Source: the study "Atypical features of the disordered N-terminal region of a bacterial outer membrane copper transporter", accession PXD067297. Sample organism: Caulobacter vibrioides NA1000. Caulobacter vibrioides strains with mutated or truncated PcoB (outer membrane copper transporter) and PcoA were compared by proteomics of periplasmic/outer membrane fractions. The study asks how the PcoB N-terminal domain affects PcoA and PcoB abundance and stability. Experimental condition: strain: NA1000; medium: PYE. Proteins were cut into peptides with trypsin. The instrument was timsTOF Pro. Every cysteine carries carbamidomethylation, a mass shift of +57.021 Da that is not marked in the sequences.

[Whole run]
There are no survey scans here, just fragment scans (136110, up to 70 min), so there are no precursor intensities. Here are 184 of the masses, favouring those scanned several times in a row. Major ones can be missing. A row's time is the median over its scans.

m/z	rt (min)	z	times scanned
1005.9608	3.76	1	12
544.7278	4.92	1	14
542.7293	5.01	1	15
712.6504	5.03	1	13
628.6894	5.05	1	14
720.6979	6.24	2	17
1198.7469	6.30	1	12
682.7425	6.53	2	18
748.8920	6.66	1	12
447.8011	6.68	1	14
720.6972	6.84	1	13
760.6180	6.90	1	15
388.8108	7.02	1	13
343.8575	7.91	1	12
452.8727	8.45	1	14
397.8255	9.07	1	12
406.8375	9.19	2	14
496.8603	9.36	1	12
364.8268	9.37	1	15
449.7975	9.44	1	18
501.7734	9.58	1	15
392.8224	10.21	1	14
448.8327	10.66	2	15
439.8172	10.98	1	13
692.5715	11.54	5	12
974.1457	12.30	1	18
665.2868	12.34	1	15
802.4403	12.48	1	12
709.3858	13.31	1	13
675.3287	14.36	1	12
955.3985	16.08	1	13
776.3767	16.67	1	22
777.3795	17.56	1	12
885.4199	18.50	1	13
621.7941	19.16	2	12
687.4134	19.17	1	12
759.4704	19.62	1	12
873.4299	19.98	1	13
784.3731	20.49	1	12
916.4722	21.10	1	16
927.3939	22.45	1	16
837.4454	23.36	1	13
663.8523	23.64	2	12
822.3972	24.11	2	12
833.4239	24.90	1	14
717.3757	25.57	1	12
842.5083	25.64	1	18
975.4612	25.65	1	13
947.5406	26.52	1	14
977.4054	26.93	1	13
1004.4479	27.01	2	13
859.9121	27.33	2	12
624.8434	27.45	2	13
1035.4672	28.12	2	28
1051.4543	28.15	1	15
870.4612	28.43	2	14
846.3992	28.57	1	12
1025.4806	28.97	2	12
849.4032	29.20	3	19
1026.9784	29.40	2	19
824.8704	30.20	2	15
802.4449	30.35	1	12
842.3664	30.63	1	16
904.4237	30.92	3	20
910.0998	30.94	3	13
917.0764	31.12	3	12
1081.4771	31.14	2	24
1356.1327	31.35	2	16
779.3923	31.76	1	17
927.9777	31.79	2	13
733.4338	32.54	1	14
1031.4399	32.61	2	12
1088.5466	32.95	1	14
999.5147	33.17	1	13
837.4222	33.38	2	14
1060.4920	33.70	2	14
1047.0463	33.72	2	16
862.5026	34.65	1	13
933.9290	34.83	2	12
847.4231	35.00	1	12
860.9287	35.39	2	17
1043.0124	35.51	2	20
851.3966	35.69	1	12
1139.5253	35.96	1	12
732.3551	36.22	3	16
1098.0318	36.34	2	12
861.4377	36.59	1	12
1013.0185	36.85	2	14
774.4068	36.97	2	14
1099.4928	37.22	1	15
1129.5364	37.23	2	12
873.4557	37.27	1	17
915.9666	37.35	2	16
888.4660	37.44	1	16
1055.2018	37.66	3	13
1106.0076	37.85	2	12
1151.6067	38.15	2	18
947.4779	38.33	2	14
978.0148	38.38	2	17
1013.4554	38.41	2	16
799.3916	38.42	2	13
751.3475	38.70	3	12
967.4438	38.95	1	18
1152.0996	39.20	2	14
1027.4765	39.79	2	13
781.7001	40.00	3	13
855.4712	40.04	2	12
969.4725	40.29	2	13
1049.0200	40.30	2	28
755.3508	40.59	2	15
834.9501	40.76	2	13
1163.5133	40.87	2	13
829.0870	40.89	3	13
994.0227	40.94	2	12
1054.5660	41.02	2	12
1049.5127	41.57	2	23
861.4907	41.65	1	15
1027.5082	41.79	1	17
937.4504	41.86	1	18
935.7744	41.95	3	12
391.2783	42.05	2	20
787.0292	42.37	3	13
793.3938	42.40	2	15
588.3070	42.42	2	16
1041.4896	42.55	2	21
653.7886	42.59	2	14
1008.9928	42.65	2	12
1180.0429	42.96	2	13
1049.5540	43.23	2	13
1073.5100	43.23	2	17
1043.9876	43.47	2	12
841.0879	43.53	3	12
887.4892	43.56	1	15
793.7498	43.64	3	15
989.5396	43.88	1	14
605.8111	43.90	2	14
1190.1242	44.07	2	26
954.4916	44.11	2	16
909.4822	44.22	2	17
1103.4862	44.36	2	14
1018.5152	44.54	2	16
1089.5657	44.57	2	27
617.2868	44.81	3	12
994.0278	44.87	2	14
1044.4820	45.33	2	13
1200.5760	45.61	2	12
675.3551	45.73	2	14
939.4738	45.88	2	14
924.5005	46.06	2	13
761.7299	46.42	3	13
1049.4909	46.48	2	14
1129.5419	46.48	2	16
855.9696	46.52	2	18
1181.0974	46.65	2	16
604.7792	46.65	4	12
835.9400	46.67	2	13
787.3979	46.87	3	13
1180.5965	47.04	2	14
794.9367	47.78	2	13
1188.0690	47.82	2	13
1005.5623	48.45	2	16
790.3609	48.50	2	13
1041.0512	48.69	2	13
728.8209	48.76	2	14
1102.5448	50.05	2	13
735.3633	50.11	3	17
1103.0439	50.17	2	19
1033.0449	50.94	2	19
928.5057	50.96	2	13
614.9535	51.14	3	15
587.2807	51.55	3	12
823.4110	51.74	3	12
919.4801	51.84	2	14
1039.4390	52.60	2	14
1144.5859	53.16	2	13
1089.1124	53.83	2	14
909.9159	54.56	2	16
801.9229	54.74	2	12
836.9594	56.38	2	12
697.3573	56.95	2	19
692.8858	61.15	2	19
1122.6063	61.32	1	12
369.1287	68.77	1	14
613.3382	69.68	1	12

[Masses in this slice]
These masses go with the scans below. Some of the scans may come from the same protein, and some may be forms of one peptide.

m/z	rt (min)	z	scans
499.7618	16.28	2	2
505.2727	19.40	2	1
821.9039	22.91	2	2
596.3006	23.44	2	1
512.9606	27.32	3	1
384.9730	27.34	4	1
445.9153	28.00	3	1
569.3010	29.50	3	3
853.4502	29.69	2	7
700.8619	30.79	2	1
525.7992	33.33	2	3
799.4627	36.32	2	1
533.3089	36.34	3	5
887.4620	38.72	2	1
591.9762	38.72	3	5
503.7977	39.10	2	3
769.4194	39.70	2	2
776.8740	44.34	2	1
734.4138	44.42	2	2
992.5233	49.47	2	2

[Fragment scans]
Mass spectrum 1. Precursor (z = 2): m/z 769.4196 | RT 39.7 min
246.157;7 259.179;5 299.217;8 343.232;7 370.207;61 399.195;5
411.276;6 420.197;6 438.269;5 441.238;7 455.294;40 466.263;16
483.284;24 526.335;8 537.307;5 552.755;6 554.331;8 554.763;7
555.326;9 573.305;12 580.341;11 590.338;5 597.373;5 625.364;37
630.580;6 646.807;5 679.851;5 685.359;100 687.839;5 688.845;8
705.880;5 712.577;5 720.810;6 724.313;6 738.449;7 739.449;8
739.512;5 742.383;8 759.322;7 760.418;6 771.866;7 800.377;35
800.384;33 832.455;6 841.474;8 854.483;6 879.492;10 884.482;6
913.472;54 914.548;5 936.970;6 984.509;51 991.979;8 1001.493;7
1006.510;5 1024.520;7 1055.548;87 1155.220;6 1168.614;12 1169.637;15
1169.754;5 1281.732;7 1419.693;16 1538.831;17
Best match: AGQLIAAIDPAGVDAR (confident)
Protein: Periplasmic multidrug efflux lipoprotein (CCNA_03218, A0A0H3CCK1)
Peak annotations: 685.359 -> y7+; 1055.548 -> y11+; 370.207 -> b4+; 913.472 -> y9+; 984.509 -> y10+; 455.294 -> a5+; 625.364 -> b7+; 800.384 -> y8+; 483.284 -> b5+; 466.263 -> b5-NH3+; 1168.614 -> y12+; 554.331 -> b6+; 526.335 -> a6+; 738.449 -> b8+; 246.157 -> y2+; 1281.732 -> y13+; 760.418 -> precursor-H2O++; 537.307 -> b6-NH3+; 597.373 -> a7+

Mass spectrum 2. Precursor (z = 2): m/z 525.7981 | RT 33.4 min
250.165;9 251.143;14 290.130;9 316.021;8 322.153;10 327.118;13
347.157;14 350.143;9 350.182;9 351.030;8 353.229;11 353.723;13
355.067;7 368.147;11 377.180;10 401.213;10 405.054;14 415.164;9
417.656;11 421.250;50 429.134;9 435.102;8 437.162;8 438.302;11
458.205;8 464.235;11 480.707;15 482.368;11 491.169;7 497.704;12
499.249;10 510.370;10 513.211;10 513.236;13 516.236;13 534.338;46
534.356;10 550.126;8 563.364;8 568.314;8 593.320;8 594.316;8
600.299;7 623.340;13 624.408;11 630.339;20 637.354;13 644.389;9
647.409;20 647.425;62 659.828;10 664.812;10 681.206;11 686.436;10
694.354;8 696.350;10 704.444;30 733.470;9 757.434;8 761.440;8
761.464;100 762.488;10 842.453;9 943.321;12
Best match: HIAVLLGGPSS (confident)
Protein: D-alanine--D-alanine ligase (ddl, Q9A5A9)
Peak annotations: 761.464 -> b8+; 647.425 -> b6+; 421.250 -> b4+; 534.338 -> b5+; 704.444 -> b7+; 630.339 -> y7+; 347.157 -> y4+; 499.249 -> y6-H2O+; 686.436 -> b7-H2O+; 290.130 -> y3+; 733.470 -> a8+

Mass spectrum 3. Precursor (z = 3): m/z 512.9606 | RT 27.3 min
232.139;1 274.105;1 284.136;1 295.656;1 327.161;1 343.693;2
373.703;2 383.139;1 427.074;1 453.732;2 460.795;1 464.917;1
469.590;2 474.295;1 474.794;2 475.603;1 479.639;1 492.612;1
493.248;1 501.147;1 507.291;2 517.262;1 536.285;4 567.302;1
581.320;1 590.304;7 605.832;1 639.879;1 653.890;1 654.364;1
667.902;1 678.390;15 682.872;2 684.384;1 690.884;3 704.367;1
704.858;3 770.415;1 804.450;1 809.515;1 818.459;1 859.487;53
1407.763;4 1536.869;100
Best match: LPVRPDLRPGGFGR (fairly confident)
Protein: RND family efflux transporter, MFP subunit (CCNA_03300, A0A0H3CC02)
Peak annotations: 1536.869 -> precursor+; 859.487 -> y8+; 678.390 -> b6+; 590.304 -> y6+; 536.285 -> y10++; 373.703 -> y7++; 507.291 -> precursor-NH3+++; 605.832 -> y11-NH3++; 474.295 -> b8++; 295.656 -> y6++; 493.248 -> y5+; 232.139 -> y2+

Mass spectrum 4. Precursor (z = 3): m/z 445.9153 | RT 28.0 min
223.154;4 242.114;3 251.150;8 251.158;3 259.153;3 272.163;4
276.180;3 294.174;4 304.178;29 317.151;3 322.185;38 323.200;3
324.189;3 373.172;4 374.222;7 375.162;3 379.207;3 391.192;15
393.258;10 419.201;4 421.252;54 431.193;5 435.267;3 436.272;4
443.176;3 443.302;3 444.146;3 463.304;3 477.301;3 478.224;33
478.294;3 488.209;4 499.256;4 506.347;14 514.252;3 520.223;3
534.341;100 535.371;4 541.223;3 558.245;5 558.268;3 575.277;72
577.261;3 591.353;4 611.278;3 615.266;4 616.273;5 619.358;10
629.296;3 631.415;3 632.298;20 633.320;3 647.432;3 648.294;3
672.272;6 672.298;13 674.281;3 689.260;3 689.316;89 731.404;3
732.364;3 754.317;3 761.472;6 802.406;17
Against scan 2, this peptide measures about 285.14 Da heavier. The peaks in common include that scan's b4+, b5+, b6+ and b8+. Shifted by that mass: scan 2's y3+ to 575.277 (y5+ here), y4+ to 632.298 (y6+ here).
Best match: HIAVLLGGPSSER (confident)
Protein: D-alanine--D-alanine ligase (ddl, Q9A5A9)
Peak annotations: 534.341 -> b5+; 689.316 -> y7+; 575.277 -> y5+; 421.252 -> b4+; 322.185 -> b3+; 478.224 -> y4+; 304.178 -> b3-H2O+; 632.298 -> y6+; 802.406 -> y8+; 391.192 -> y3+; 506.347 -> a5+; 672.298 -> y7-NH3+; 393.258 -> a4+; 251.150 -> b2+; 761.472 -> b8+; 558.245 -> y5-NH3+; 223.154 -> a2+; 615.266 -> y6-NH3+; 647.432 -> b6+; 242.114 -> internal GPS

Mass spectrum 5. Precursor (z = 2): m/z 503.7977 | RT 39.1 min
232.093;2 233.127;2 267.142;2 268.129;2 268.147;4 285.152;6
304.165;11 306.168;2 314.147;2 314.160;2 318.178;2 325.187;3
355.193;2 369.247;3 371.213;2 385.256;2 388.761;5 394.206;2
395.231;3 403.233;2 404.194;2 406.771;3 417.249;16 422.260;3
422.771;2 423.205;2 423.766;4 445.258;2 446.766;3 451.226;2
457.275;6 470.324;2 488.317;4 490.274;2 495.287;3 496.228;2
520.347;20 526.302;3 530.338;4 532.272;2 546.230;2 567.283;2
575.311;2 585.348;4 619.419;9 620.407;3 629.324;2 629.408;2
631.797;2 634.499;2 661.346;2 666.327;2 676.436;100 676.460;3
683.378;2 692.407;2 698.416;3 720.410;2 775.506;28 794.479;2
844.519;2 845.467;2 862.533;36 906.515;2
Best match: GSSVGVFIIK (confident)
Protein: D-alanine--D-alanine ligase (ddl, Q9A5A9)
Peak annotations: 676.436 -> y6+; 862.533 -> y8+; 775.506 -> y7+; 520.347 -> y4+; 417.249 -> internal GVFI; 304.165 -> internal GVF; 619.419 -> y5+; 495.287 -> precursor-NH3++; 422.771 -> y8-H2O++; 232.093 -> b3+; 403.233 -> internal VGVF; 844.519 -> y8-H2O+

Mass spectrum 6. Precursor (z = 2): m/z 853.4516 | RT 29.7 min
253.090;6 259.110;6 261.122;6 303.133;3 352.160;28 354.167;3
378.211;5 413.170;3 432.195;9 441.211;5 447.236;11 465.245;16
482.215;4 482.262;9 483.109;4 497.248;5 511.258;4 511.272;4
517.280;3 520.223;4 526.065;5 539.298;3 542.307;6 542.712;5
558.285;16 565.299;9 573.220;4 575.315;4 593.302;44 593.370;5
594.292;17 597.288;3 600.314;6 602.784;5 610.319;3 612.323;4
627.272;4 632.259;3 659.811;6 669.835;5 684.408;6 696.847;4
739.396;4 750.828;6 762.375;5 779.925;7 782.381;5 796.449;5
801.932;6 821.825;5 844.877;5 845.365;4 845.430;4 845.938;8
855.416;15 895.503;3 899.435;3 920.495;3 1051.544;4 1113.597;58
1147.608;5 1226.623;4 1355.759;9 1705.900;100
Best match: DHVLQPPYVVKPNAE (leaning)
Protein: D-alanine--D-alanine ligase (ddl, Q9A5A9), if the peptide is right
Peak annotations: 1113.597 -> y10+; 593.302 -> b5+; 352.160 -> b3+; 465.245 -> b4+; 558.285 -> y5+; 447.236 -> b4-H2O+; 1355.759 -> b12-H2O+; 779.925 -> b14++; 253.090 -> b2+; 684.408 -> internal PPYVVK; 612.323 -> y11-H2O++; 739.396 -> y7-NH3+; 413.170 -> y4-NH3+

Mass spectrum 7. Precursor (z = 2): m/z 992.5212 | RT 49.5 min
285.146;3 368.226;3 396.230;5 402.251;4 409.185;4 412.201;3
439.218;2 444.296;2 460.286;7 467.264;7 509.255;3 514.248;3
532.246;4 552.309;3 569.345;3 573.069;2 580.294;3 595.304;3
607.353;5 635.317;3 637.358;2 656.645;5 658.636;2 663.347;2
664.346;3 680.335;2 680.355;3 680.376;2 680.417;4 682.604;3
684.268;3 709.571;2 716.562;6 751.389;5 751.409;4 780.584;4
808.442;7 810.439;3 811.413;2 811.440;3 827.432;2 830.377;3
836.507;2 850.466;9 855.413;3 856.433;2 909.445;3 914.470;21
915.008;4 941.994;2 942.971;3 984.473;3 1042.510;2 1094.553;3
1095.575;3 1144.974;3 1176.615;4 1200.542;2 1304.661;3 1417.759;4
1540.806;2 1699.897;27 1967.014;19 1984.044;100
Best match: GVQPGQIAGGGTAPWFTIAR (fairly confident)
Protein: RND family efflux transporter, MFP subunit (CCNA_03300, A0A0H3CC02)
Peak annotations: 1984.044 -> precursor+; 1699.897 -> y17+; 914.470 -> y18++; 850.466 -> y17++; 808.442 -> b9+; 467.264 -> internal PGQIA; 460.286 -> y4+; 607.353 -> y5+; 751.409 -> b8+; 1176.615 -> y11+; 1417.759 -> y14+; 1304.661 -> y13+; 1094.553 -> b13+; 580.294 -> y11-NH3++; 680.376 -> b7+; 663.347 -> b7-NH3+

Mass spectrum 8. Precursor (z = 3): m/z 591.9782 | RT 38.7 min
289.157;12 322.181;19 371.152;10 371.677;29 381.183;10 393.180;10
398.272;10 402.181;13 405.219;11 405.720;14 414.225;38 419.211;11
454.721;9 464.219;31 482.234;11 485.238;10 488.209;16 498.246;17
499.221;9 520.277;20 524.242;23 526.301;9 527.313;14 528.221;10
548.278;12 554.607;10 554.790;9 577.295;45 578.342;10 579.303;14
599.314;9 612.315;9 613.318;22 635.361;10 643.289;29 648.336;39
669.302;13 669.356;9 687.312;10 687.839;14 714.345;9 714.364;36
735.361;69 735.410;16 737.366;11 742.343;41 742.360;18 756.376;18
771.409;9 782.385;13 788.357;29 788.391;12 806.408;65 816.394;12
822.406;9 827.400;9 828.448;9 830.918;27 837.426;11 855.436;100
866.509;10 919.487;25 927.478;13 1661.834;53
Best match: LPYTHSGVLASALAMDK (confident)
Protein: D-alanine--D-alanine ligase (ddl, Q9A5A9)
Peak annotations: 855.436 -> b8+; 735.361 -> y7+; 806.408 -> y8+; 577.295 -> y5+; 648.336 -> y6+; 464.219 -> y4+; 830.918 -> y16++; 919.487 -> y9+; 520.277 -> b10++; 756.376 -> b7+; 782.385 -> y15++; 788.391 -> y8-H2O+; 289.157 -> y5++; 837.426 -> b8-H2O+; 419.211 -> b8-H2O++; 393.180 -> y3+; 612.315 -> b5+; 599.314 -> b12++; 822.406 -> y16-NH3++; 554.790 -> b11-H2O++

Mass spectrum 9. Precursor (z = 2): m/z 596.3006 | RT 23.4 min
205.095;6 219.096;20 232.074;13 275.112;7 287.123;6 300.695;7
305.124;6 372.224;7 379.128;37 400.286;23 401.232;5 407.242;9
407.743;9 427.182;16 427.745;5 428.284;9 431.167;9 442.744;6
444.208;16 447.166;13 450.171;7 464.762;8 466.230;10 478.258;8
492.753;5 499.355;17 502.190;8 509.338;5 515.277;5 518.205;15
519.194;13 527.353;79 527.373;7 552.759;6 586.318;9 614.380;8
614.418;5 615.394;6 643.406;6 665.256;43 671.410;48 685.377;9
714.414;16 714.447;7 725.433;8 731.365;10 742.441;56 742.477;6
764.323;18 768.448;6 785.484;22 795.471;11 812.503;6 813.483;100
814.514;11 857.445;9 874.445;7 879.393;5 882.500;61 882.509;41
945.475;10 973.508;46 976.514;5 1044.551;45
Best match: KVSLVSGAACAE (confident)
Protein: D-alanine--D-alanine ligase (ddl, Q9A5A9)
Peak annotations: 813.483 -> b9+; 527.353 -> b5+; 742.441 -> b8+; 671.410 -> b7+; 973.508 -> b10+; 1044.551 -> b11+; 665.256 -> y7+; 379.128 -> y3+; 785.484 -> a9+; 219.096 -> y2+; 764.323 -> y8+; 232.074 -> internal AC; 795.471 -> b9-H2O+; 428.284 -> b4+; 407.242 -> b9++; 614.380 -> b6+; 478.258 -> b10-H2O++; 714.447 -> a8+; 450.171 -> y4+; 509.338 -> b5-H2O+

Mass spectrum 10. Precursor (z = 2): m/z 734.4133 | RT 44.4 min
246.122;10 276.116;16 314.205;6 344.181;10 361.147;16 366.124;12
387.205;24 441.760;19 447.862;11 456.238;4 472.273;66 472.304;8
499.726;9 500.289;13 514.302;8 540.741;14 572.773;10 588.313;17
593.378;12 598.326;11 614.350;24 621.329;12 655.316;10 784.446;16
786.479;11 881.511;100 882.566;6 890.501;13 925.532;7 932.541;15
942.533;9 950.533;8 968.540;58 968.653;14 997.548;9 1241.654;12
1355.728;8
Best match: LLCLSPAVAAPLDK (confident)
Protein: Uroporphyrinogen-III synthase (CCNA_00071, A0A0H3C5V8)
Peak annotations: 881.511 -> y9+; 472.273 -> y4+; 968.540 -> y10+; 614.350 -> y6+; 387.205 -> b3+; 784.446 -> y8+; 500.289 -> b4+; 621.329 -> y12++; 1241.654 -> y12+; 950.533 -> y10-H2O+

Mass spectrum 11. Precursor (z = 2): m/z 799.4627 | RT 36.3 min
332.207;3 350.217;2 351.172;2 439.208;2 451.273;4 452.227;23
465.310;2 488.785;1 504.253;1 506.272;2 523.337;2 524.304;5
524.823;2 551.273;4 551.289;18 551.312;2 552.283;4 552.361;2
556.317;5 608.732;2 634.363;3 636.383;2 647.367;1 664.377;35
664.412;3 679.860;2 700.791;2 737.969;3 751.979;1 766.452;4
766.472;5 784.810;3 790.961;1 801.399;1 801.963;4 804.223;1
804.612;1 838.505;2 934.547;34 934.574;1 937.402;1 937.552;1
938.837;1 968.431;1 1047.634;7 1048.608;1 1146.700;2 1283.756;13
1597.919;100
Best match: GGSIHVLPAPIPNAVR (fairly confident)
Protein: D-alanine--D-alanine ligase (ddl, Q9A5A9)
Peak annotations: 1597.919 -> precursor+; 664.377 -> b7+; 934.547 -> y9+; 452.227 -> b5+; 551.289 -> b6+; 1283.756 -> y12+; 1047.634 -> y10+; 556.317 -> y5+; 766.452 -> y7+; 636.383 -> a7+; 350.217 -> internal IHV; 1146.700 -> y11+; 790.961 -> precursor-NH3++

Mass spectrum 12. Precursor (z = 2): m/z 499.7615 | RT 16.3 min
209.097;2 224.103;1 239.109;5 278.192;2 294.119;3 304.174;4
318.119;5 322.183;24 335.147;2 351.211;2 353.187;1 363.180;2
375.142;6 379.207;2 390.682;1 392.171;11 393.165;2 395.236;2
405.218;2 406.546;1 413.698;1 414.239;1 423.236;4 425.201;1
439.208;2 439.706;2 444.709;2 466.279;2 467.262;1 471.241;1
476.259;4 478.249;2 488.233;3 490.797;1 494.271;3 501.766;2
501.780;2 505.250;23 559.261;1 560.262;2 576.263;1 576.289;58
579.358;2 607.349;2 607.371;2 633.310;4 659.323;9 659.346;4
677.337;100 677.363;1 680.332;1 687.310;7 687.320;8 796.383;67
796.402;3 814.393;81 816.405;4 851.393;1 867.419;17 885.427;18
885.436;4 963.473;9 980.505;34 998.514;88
Best match: LAHTALGCR (confident)
Protein: D-alanine--D-alanine ligase (ddl, Q9A5A9)
Peak annotations: 677.337 -> y6+; 998.514 -> precursor+; 814.393 -> y7+; 796.383 -> y7-H2O+; 576.289 -> y5+; 322.183 -> b3+; 505.250 -> y4+; 867.419 -> y8-H2O+; 392.171 -> y3+; 659.323 -> y6-H2O+; 375.142 -> y3-NH3+; 318.119 -> y2-NH3+; 476.259 -> b5-H2O+; 423.236 -> b4+; 304.174 -> b3-H2O+; 885.436 -> y8+; 488.233 -> y4-NH3+; 494.271 -> b5+; 405.218 -> b4-H2O+; 395.236 -> a4+; 607.349 -> b6+; 579.358 -> a6+; 335.147 -> y2+; 559.261 -> y5-NH3+

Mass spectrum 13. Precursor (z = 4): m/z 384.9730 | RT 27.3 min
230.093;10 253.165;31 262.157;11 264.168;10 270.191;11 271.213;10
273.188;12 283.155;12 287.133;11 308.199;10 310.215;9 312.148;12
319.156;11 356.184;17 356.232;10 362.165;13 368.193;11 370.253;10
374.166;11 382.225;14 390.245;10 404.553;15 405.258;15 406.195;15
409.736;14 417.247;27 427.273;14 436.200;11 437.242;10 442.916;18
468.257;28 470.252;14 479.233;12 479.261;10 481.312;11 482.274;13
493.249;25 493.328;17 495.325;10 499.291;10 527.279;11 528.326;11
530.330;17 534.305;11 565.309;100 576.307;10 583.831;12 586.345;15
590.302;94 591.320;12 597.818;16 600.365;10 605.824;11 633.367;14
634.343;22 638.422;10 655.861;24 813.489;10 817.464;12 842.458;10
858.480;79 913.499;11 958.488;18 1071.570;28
Best match: LPVRPDLRPGGFGR (fairly confident)
Protein: RND family efflux transporter, MFP subunit (CCNA_03300, A0A0H3CC02)
Peak annotations: 590.302 -> y6+; 1071.570 -> y10+; 493.249 -> y5+; 442.916 -> y12+++; 605.824 -> y11-NH3++; 527.279 -> y10-H2O++; 842.458 -> y8-NH3+

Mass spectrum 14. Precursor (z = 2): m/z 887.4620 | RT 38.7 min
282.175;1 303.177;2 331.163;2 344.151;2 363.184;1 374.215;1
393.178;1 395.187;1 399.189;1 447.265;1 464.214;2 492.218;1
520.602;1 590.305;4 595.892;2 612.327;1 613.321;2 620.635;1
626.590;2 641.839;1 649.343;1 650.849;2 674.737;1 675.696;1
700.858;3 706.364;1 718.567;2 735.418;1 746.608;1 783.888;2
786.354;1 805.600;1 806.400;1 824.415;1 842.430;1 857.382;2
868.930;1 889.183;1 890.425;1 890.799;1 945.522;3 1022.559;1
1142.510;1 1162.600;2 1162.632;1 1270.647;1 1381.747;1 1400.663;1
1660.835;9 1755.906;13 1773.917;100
The same neutral mass as scan 8, at another charge and at about the same time. Recurring here: that scan's y3+, y4+ and y8+.
Best match: LPYTHSGVLASALAMDK (fairly confident)
Protein: D-alanine--D-alanine ligase (ddl, Q9A5A9)
Peak annotations: 1773.917 -> precursor+; 1660.835 -> y16+; 590.305 -> b12-H2O++; 700.858 -> y14++; 1162.600 -> y12+; 464.214 -> y4+; 395.187 -> y8-NH3++; 393.178 -> y3+; 806.400 -> y8+; 1381.747 -> b14+

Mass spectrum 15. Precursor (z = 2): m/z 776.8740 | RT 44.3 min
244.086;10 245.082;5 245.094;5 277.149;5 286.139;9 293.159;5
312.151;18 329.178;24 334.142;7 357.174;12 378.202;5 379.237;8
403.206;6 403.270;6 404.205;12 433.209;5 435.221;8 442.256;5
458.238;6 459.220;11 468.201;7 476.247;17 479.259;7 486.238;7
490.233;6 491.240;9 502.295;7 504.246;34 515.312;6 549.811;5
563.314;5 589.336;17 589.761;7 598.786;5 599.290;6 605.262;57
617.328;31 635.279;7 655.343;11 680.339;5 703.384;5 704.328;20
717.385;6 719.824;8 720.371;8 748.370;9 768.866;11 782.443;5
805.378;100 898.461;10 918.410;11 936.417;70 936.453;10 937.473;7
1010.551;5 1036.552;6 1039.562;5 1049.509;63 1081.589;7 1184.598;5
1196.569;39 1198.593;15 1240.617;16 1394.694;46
Best match: ADGLFLMTVDSNNR (confident)
Protein: RND family efflux transporter, MFP subunit (CCNA_03300, A0A0H3CC02)
Peak annotations: 805.378 -> y7+; 936.417 -> y8+; 1049.509 -> y9+; 605.262 -> y5+; 1196.569 -> y10+; 504.246 -> b5+; 617.328 -> b6+; 704.328 -> y6+; 589.336 -> a6+; 476.247 -> a5+; 357.174 -> b4+; 918.410 -> y8-H2O+; 655.343 -> y11++; 286.139 -> internal DGL; 748.370 -> b7+; 720.371 -> a7+; 486.238 -> b5-H2O+; 490.233 -> y4+; 403.206 -> y3+; 599.290 -> y10++ 13C; 433.209 -> internal DGLF; 598.786 -> y10++

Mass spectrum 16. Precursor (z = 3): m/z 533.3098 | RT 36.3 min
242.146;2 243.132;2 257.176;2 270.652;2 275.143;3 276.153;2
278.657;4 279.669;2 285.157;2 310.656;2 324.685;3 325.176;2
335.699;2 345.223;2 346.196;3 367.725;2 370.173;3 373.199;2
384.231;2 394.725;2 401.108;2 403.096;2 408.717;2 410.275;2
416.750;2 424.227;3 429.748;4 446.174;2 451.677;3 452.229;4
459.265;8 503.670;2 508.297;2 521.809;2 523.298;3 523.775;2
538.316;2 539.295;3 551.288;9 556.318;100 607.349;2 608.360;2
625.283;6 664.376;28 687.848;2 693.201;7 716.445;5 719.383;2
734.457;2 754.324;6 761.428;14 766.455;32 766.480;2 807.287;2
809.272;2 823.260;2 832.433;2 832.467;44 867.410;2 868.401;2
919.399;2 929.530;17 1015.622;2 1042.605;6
Same neutral mass as scan 11, in a different charge state and at about the same time. The peaks in common include that scan's b5+, b6+, b7+, y5+ and y7+.
Best match: GGSIHVLPAPIPNAVR (confident)
Protein: D-alanine--D-alanine ligase (ddl, Q9A5A9)
Peak annotations: 556.318 -> y5+; 832.467 -> b9+; 766.455 -> y7+; 664.376 -> b7+; 929.530 -> b10+; 761.428 -> b8+; 551.288 -> b6+; 459.265 -> y4+; 1042.605 -> b11+; 452.229 -> b5+; 523.298 -> a6+; 539.295 -> y5-NH3+; 424.227 -> a5+; 276.153 -> b6++; 285.157 -> internal NAV; 521.809 -> b11++; 345.223 -> y3+

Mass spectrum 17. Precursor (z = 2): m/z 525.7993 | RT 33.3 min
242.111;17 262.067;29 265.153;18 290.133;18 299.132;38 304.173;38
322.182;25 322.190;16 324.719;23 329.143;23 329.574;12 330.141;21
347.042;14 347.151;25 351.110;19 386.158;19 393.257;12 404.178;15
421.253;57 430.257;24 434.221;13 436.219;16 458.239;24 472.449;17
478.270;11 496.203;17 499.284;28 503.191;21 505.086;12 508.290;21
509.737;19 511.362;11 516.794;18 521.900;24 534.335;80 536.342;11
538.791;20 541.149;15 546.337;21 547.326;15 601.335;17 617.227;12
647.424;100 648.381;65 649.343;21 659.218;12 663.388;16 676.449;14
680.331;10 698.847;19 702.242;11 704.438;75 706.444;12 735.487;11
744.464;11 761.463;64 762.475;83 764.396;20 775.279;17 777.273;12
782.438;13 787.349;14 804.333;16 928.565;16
The same precursor as scan 2 and at about the same time. The peaks in common include scan 2's b4+, b5+, b6+, b7+, b8+, y3+ and y4+.
Best match: HIAVLLGGPSS (confident)
Protein: D-alanine--D-alanine ligase (ddl, Q9A5A9)
Peak annotations: 647.424 -> b6+; 534.335 -> b5+; 704.438 -> b7+; 761.463 -> b8+; 421.253 -> b4+; 304.173 -> b3-H2O+; 299.132 -> internal GGPS; 347.151 -> y4+; 329.143 -> y4-H2O+; 386.158 -> y5-H2O+; 516.794 -> precursor-H2O++; 290.133 -> y3+; 242.111 -> internal GPS; 322.190 -> b3+; 404.178 -> y5+; 676.449 -> a7+; 782.438 -> y9-H2O+; 393.257 -> a4+

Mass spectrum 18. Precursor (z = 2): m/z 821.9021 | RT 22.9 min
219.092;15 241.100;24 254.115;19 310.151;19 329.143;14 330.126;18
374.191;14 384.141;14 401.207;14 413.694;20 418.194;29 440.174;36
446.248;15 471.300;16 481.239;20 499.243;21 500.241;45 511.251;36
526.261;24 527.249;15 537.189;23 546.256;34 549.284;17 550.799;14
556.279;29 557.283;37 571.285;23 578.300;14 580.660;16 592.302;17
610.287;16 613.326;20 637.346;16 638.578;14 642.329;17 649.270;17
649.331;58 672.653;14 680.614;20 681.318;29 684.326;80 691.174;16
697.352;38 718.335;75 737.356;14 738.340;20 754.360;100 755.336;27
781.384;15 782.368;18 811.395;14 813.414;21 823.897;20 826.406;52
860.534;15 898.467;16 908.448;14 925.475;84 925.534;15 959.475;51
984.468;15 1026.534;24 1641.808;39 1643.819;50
Best match: AQIDQQAAVTAQAQAE (fairly confident)
Protein: RND family efflux transporter, MFP subunit (CCNA_03300, A0A0H3CC02)
Peak annotations: 925.475 -> b9+; 684.326 -> b6+; 718.335 -> y7+; 826.406 -> b8+; 959.475 -> y10+; 546.256 -> y5+; 556.279 -> b5+; 418.194 -> y4+; 1026.534 -> b10+; 738.340 -> b7-NH3+; 330.126 -> y3-NH3+; 908.448 -> b9-NH3+; 329.143 -> y3-H2O+; 737.356 -> b7-H2O+

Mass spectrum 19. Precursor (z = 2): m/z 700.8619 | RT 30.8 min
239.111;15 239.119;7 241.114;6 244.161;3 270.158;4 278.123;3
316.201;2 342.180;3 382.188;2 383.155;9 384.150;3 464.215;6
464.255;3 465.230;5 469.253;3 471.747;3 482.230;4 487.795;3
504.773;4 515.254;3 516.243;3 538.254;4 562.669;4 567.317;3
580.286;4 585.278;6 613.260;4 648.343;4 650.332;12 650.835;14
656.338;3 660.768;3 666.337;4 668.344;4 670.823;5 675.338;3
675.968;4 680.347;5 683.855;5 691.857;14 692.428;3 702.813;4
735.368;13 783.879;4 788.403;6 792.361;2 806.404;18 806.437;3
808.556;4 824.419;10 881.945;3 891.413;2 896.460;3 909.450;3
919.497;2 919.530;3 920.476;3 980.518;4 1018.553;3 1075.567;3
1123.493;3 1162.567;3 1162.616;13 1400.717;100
Compared with scan 14, this peptide measures about 373.20 Da lighter. The peaks in common include that scan's y4+, y8+ and y12+.
Best match: THSGVLASALAMDK (confident)
Protein: D-alanine--D-alanine ligase (ddl, Q9A5A9)
Peak annotations: 1400.717 -> precursor+; 806.404 -> y8+; 239.111 -> b2+; 650.835 -> y13++ 13C; 691.857 -> precursor-H2O++; 735.368 -> y7+; 1162.616 -> y12+; 650.332 -> y13++; 824.419 -> b9+; 788.403 -> y8-H2O+; 464.215 -> y4+; 482.230 -> b5+; 504.773 -> b11++; 648.343 -> y6+; 469.253 -> b10++; 1075.567 -> y11+; 1018.553 -> y10+; 919.497 -> y9+

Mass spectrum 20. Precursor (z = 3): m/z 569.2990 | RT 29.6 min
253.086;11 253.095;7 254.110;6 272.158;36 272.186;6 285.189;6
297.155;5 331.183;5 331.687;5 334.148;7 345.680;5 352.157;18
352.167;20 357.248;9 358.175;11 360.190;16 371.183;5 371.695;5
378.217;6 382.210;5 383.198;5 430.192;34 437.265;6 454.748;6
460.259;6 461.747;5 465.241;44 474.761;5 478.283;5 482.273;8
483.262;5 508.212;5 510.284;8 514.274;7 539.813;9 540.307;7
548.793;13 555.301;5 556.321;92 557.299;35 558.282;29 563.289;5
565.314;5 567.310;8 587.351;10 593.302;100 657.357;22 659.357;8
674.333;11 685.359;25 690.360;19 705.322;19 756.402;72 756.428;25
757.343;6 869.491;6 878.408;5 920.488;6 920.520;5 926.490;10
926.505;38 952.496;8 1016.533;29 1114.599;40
Best match: DHVLQPPYVVKPNAE (confident)
Protein: D-alanine--D-alanine ligase (ddl, Q9A5A9)
Peak annotations: 593.302 -> b5+; 465.241 -> b4+; 557.299 -> y10++; 430.192 -> y4+; 1016.533 -> y9+; 558.282 -> y5+; 756.428 -> y7+; 657.357 -> y6+; 690.360 -> b6+; 352.157 -> b3+; 360.190 -> internal PYV; 548.793 -> y10-NH3++; 358.175 -> internal PPY; 587.351 -> internal PYVVK; 253.095 -> b2+; 334.148 -> b3-H2O+; 345.680 -> b6++; 297.155 -> b5++; 563.289 -> precursor-H2O+++

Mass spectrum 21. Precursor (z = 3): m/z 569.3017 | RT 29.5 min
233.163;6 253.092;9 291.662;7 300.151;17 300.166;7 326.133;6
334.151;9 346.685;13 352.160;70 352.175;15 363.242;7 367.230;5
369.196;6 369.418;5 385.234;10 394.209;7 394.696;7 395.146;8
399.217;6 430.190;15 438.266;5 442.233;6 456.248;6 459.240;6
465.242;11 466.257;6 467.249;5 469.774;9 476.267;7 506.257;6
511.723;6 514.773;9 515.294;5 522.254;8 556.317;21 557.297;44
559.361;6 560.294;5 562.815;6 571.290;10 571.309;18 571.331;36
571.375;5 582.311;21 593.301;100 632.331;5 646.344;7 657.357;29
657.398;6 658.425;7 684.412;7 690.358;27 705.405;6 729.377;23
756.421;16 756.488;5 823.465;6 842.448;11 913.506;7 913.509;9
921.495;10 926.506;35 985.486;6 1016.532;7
Same precursor as scan 20 and at about the same time. Shared peaks include scan 20's b4+, b5+, b6+, y4+, y6+, y7+, y9+ and y10++.
Best match: DHVLQPPYVVKPNAE (confident)
Protein: D-alanine--D-alanine ligase (ddl, Q9A5A9)
Peak annotations: 593.301 -> b5+; 352.160 -> b3+; 557.297 -> y10++; 657.357 -> y6+; 690.358 -> b6+; 756.421 -> y7+; 430.190 -> y4+; 465.242 -> b4+; 334.151 -> b3-H2O+; 253.092 -> b2+; 394.209 -> b7++; 1016.532 -> y9+; 438.266 -> internal VLQP

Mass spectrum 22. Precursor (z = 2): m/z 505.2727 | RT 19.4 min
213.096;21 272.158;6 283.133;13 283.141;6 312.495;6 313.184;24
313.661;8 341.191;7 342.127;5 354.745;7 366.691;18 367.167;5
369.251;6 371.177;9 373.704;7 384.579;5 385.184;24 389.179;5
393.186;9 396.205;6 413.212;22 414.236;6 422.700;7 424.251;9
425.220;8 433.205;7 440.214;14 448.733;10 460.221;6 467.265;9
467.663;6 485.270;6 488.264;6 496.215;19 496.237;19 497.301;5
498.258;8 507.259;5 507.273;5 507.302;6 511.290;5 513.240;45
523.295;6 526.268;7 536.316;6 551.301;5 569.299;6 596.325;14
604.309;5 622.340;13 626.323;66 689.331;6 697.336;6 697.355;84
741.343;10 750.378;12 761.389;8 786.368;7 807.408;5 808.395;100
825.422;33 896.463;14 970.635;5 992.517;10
Best match: LAQALQTAHG (confident)
Protein: TIGR02444 family protein (CCNA_03398, A0A0H3CC77)
Peak annotations: 808.395 -> y8-NH3+; 697.355 -> y7+; 626.323 -> y6+; 513.240 -> y5+; 825.422 -> y8+; 313.184 -> b3+; 385.184 -> y4+; 413.212 -> y8++; 213.096 -> y2+; 496.215 -> y5-NH3+; 440.214 -> y9-NH3++; 896.463 -> y9+; 448.733 -> y9++; 313.661 -> y6++; 414.236 -> internal ALQT; 367.167 -> y4-H2O+; 807.408 -> y8-H2O+; 497.301 -> b5+

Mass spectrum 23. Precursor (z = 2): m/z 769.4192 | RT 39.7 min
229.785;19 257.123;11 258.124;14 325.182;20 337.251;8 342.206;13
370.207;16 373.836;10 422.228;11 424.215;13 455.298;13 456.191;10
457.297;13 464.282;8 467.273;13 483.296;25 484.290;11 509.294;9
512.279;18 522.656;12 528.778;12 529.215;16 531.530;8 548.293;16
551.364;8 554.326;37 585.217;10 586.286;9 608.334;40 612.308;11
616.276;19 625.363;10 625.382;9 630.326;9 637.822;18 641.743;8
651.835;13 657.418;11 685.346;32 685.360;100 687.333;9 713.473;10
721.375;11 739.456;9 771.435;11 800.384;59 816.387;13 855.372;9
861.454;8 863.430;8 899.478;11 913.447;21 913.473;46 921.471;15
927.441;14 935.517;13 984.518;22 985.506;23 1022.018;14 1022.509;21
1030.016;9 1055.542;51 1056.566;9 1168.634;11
The same precursor as scan 1 and at about the same time. Shared peaks include scan 1's b6+, b7+, y7+, y8+, y9+, y10+, y11+ and y12+.
Best match: AGQLIAAIDPAGVDAR (fairly confident)
Protein: Periplasmic multidrug efflux lipoprotein (CCNA_03218, A0A0H3CCK1)
Peak annotations: 685.360 -> y7+; 800.384 -> y8+; 1055.542 -> y11+; 913.473 -> y9+; 608.334 -> b7-NH3+; 554.326 -> b6+; 483.296 -> b5+; 984.518 -> y10+; 370.207 -> b4+; 455.298 -> a5+; 1168.634 -> y12+; 257.123 -> b3+; 625.363 -> b7+

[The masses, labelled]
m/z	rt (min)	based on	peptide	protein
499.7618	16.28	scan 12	LAHTALGCR	ddl
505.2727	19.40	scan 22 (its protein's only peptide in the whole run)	LAQALQTAHG	TIGR02444 family protein (A0A0H3CC77) (rests on one peptide)
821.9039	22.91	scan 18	AQIDQQAAVTAQAQAE	RND family efflux transporter, MFP subunit (A0A0H3CC02)
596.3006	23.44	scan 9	KVSLVSGAACAE	ddl
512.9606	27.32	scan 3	LPVRPDLRPGGFGR	RND family efflux transporter, MFP subunit (A0A0H3CC02)
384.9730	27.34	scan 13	LPVRPDLRPGGFGR	RND family efflux transporter, MFP subunit (A0A0H3CC02)
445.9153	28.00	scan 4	HIAVLLGGPSSER	ddl
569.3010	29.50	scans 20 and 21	DHVLQPPYVVKPNAE	ddl
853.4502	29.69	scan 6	DHVLQPPYVVKPNAE (uncertain)	ddl, if the peptide is right
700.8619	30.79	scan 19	THSGVLASALAMDK	ddl
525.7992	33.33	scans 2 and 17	HIAVLLGGPSS	ddl
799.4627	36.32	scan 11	GGSIHVLPAPIPNAVR	ddl
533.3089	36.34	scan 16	GGSIHVLPAPIPNAVR	ddl
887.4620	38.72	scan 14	LPYTHSGVLASALAMDK	ddl
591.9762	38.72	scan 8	LPYTHSGVLASALAMDK	ddl
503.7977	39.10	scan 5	GSSVGVFIIK	ddl
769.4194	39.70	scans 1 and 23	AGQLIAAIDPAGVDAR	Periplasmic multidrug efflux lipoprotein (A0A0H3CCK1)
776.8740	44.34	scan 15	ADGLFLMTVDSNNR	RND family efflux transporter, MFP subunit (A0A0H3CC02)
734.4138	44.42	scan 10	LLCLSPAVAAPLDK	Uroporphyrinogen-III synthase (A0A0H3C5V8)
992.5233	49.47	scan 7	GVQPGQIAGGGTAPWFTIAR	RND family efflux transporter, MFP subunit (A0A0H3CC02)

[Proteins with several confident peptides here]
- Scans 2, 4, 5, 8, 9, 11, 12, 14, 16, 17, 19, 20 and 21: 9 peptides of D-alanine--D-alanine ligase (ddl, Q9A5A9). These scans cover residues 15-39, 92-108, 136-160, 227-242 and 251-259 of its 324 residues. Scan 6 may belong here too.
- Scans 3, 7, 13, 15 and 18: 4 peptides of RND family efflux transporter, MFP subunit (CCNA_03300, A0A0H3CC02). These scans cover residues 123-138, 194-213, 271-284 and 306-319 of its 369 residues.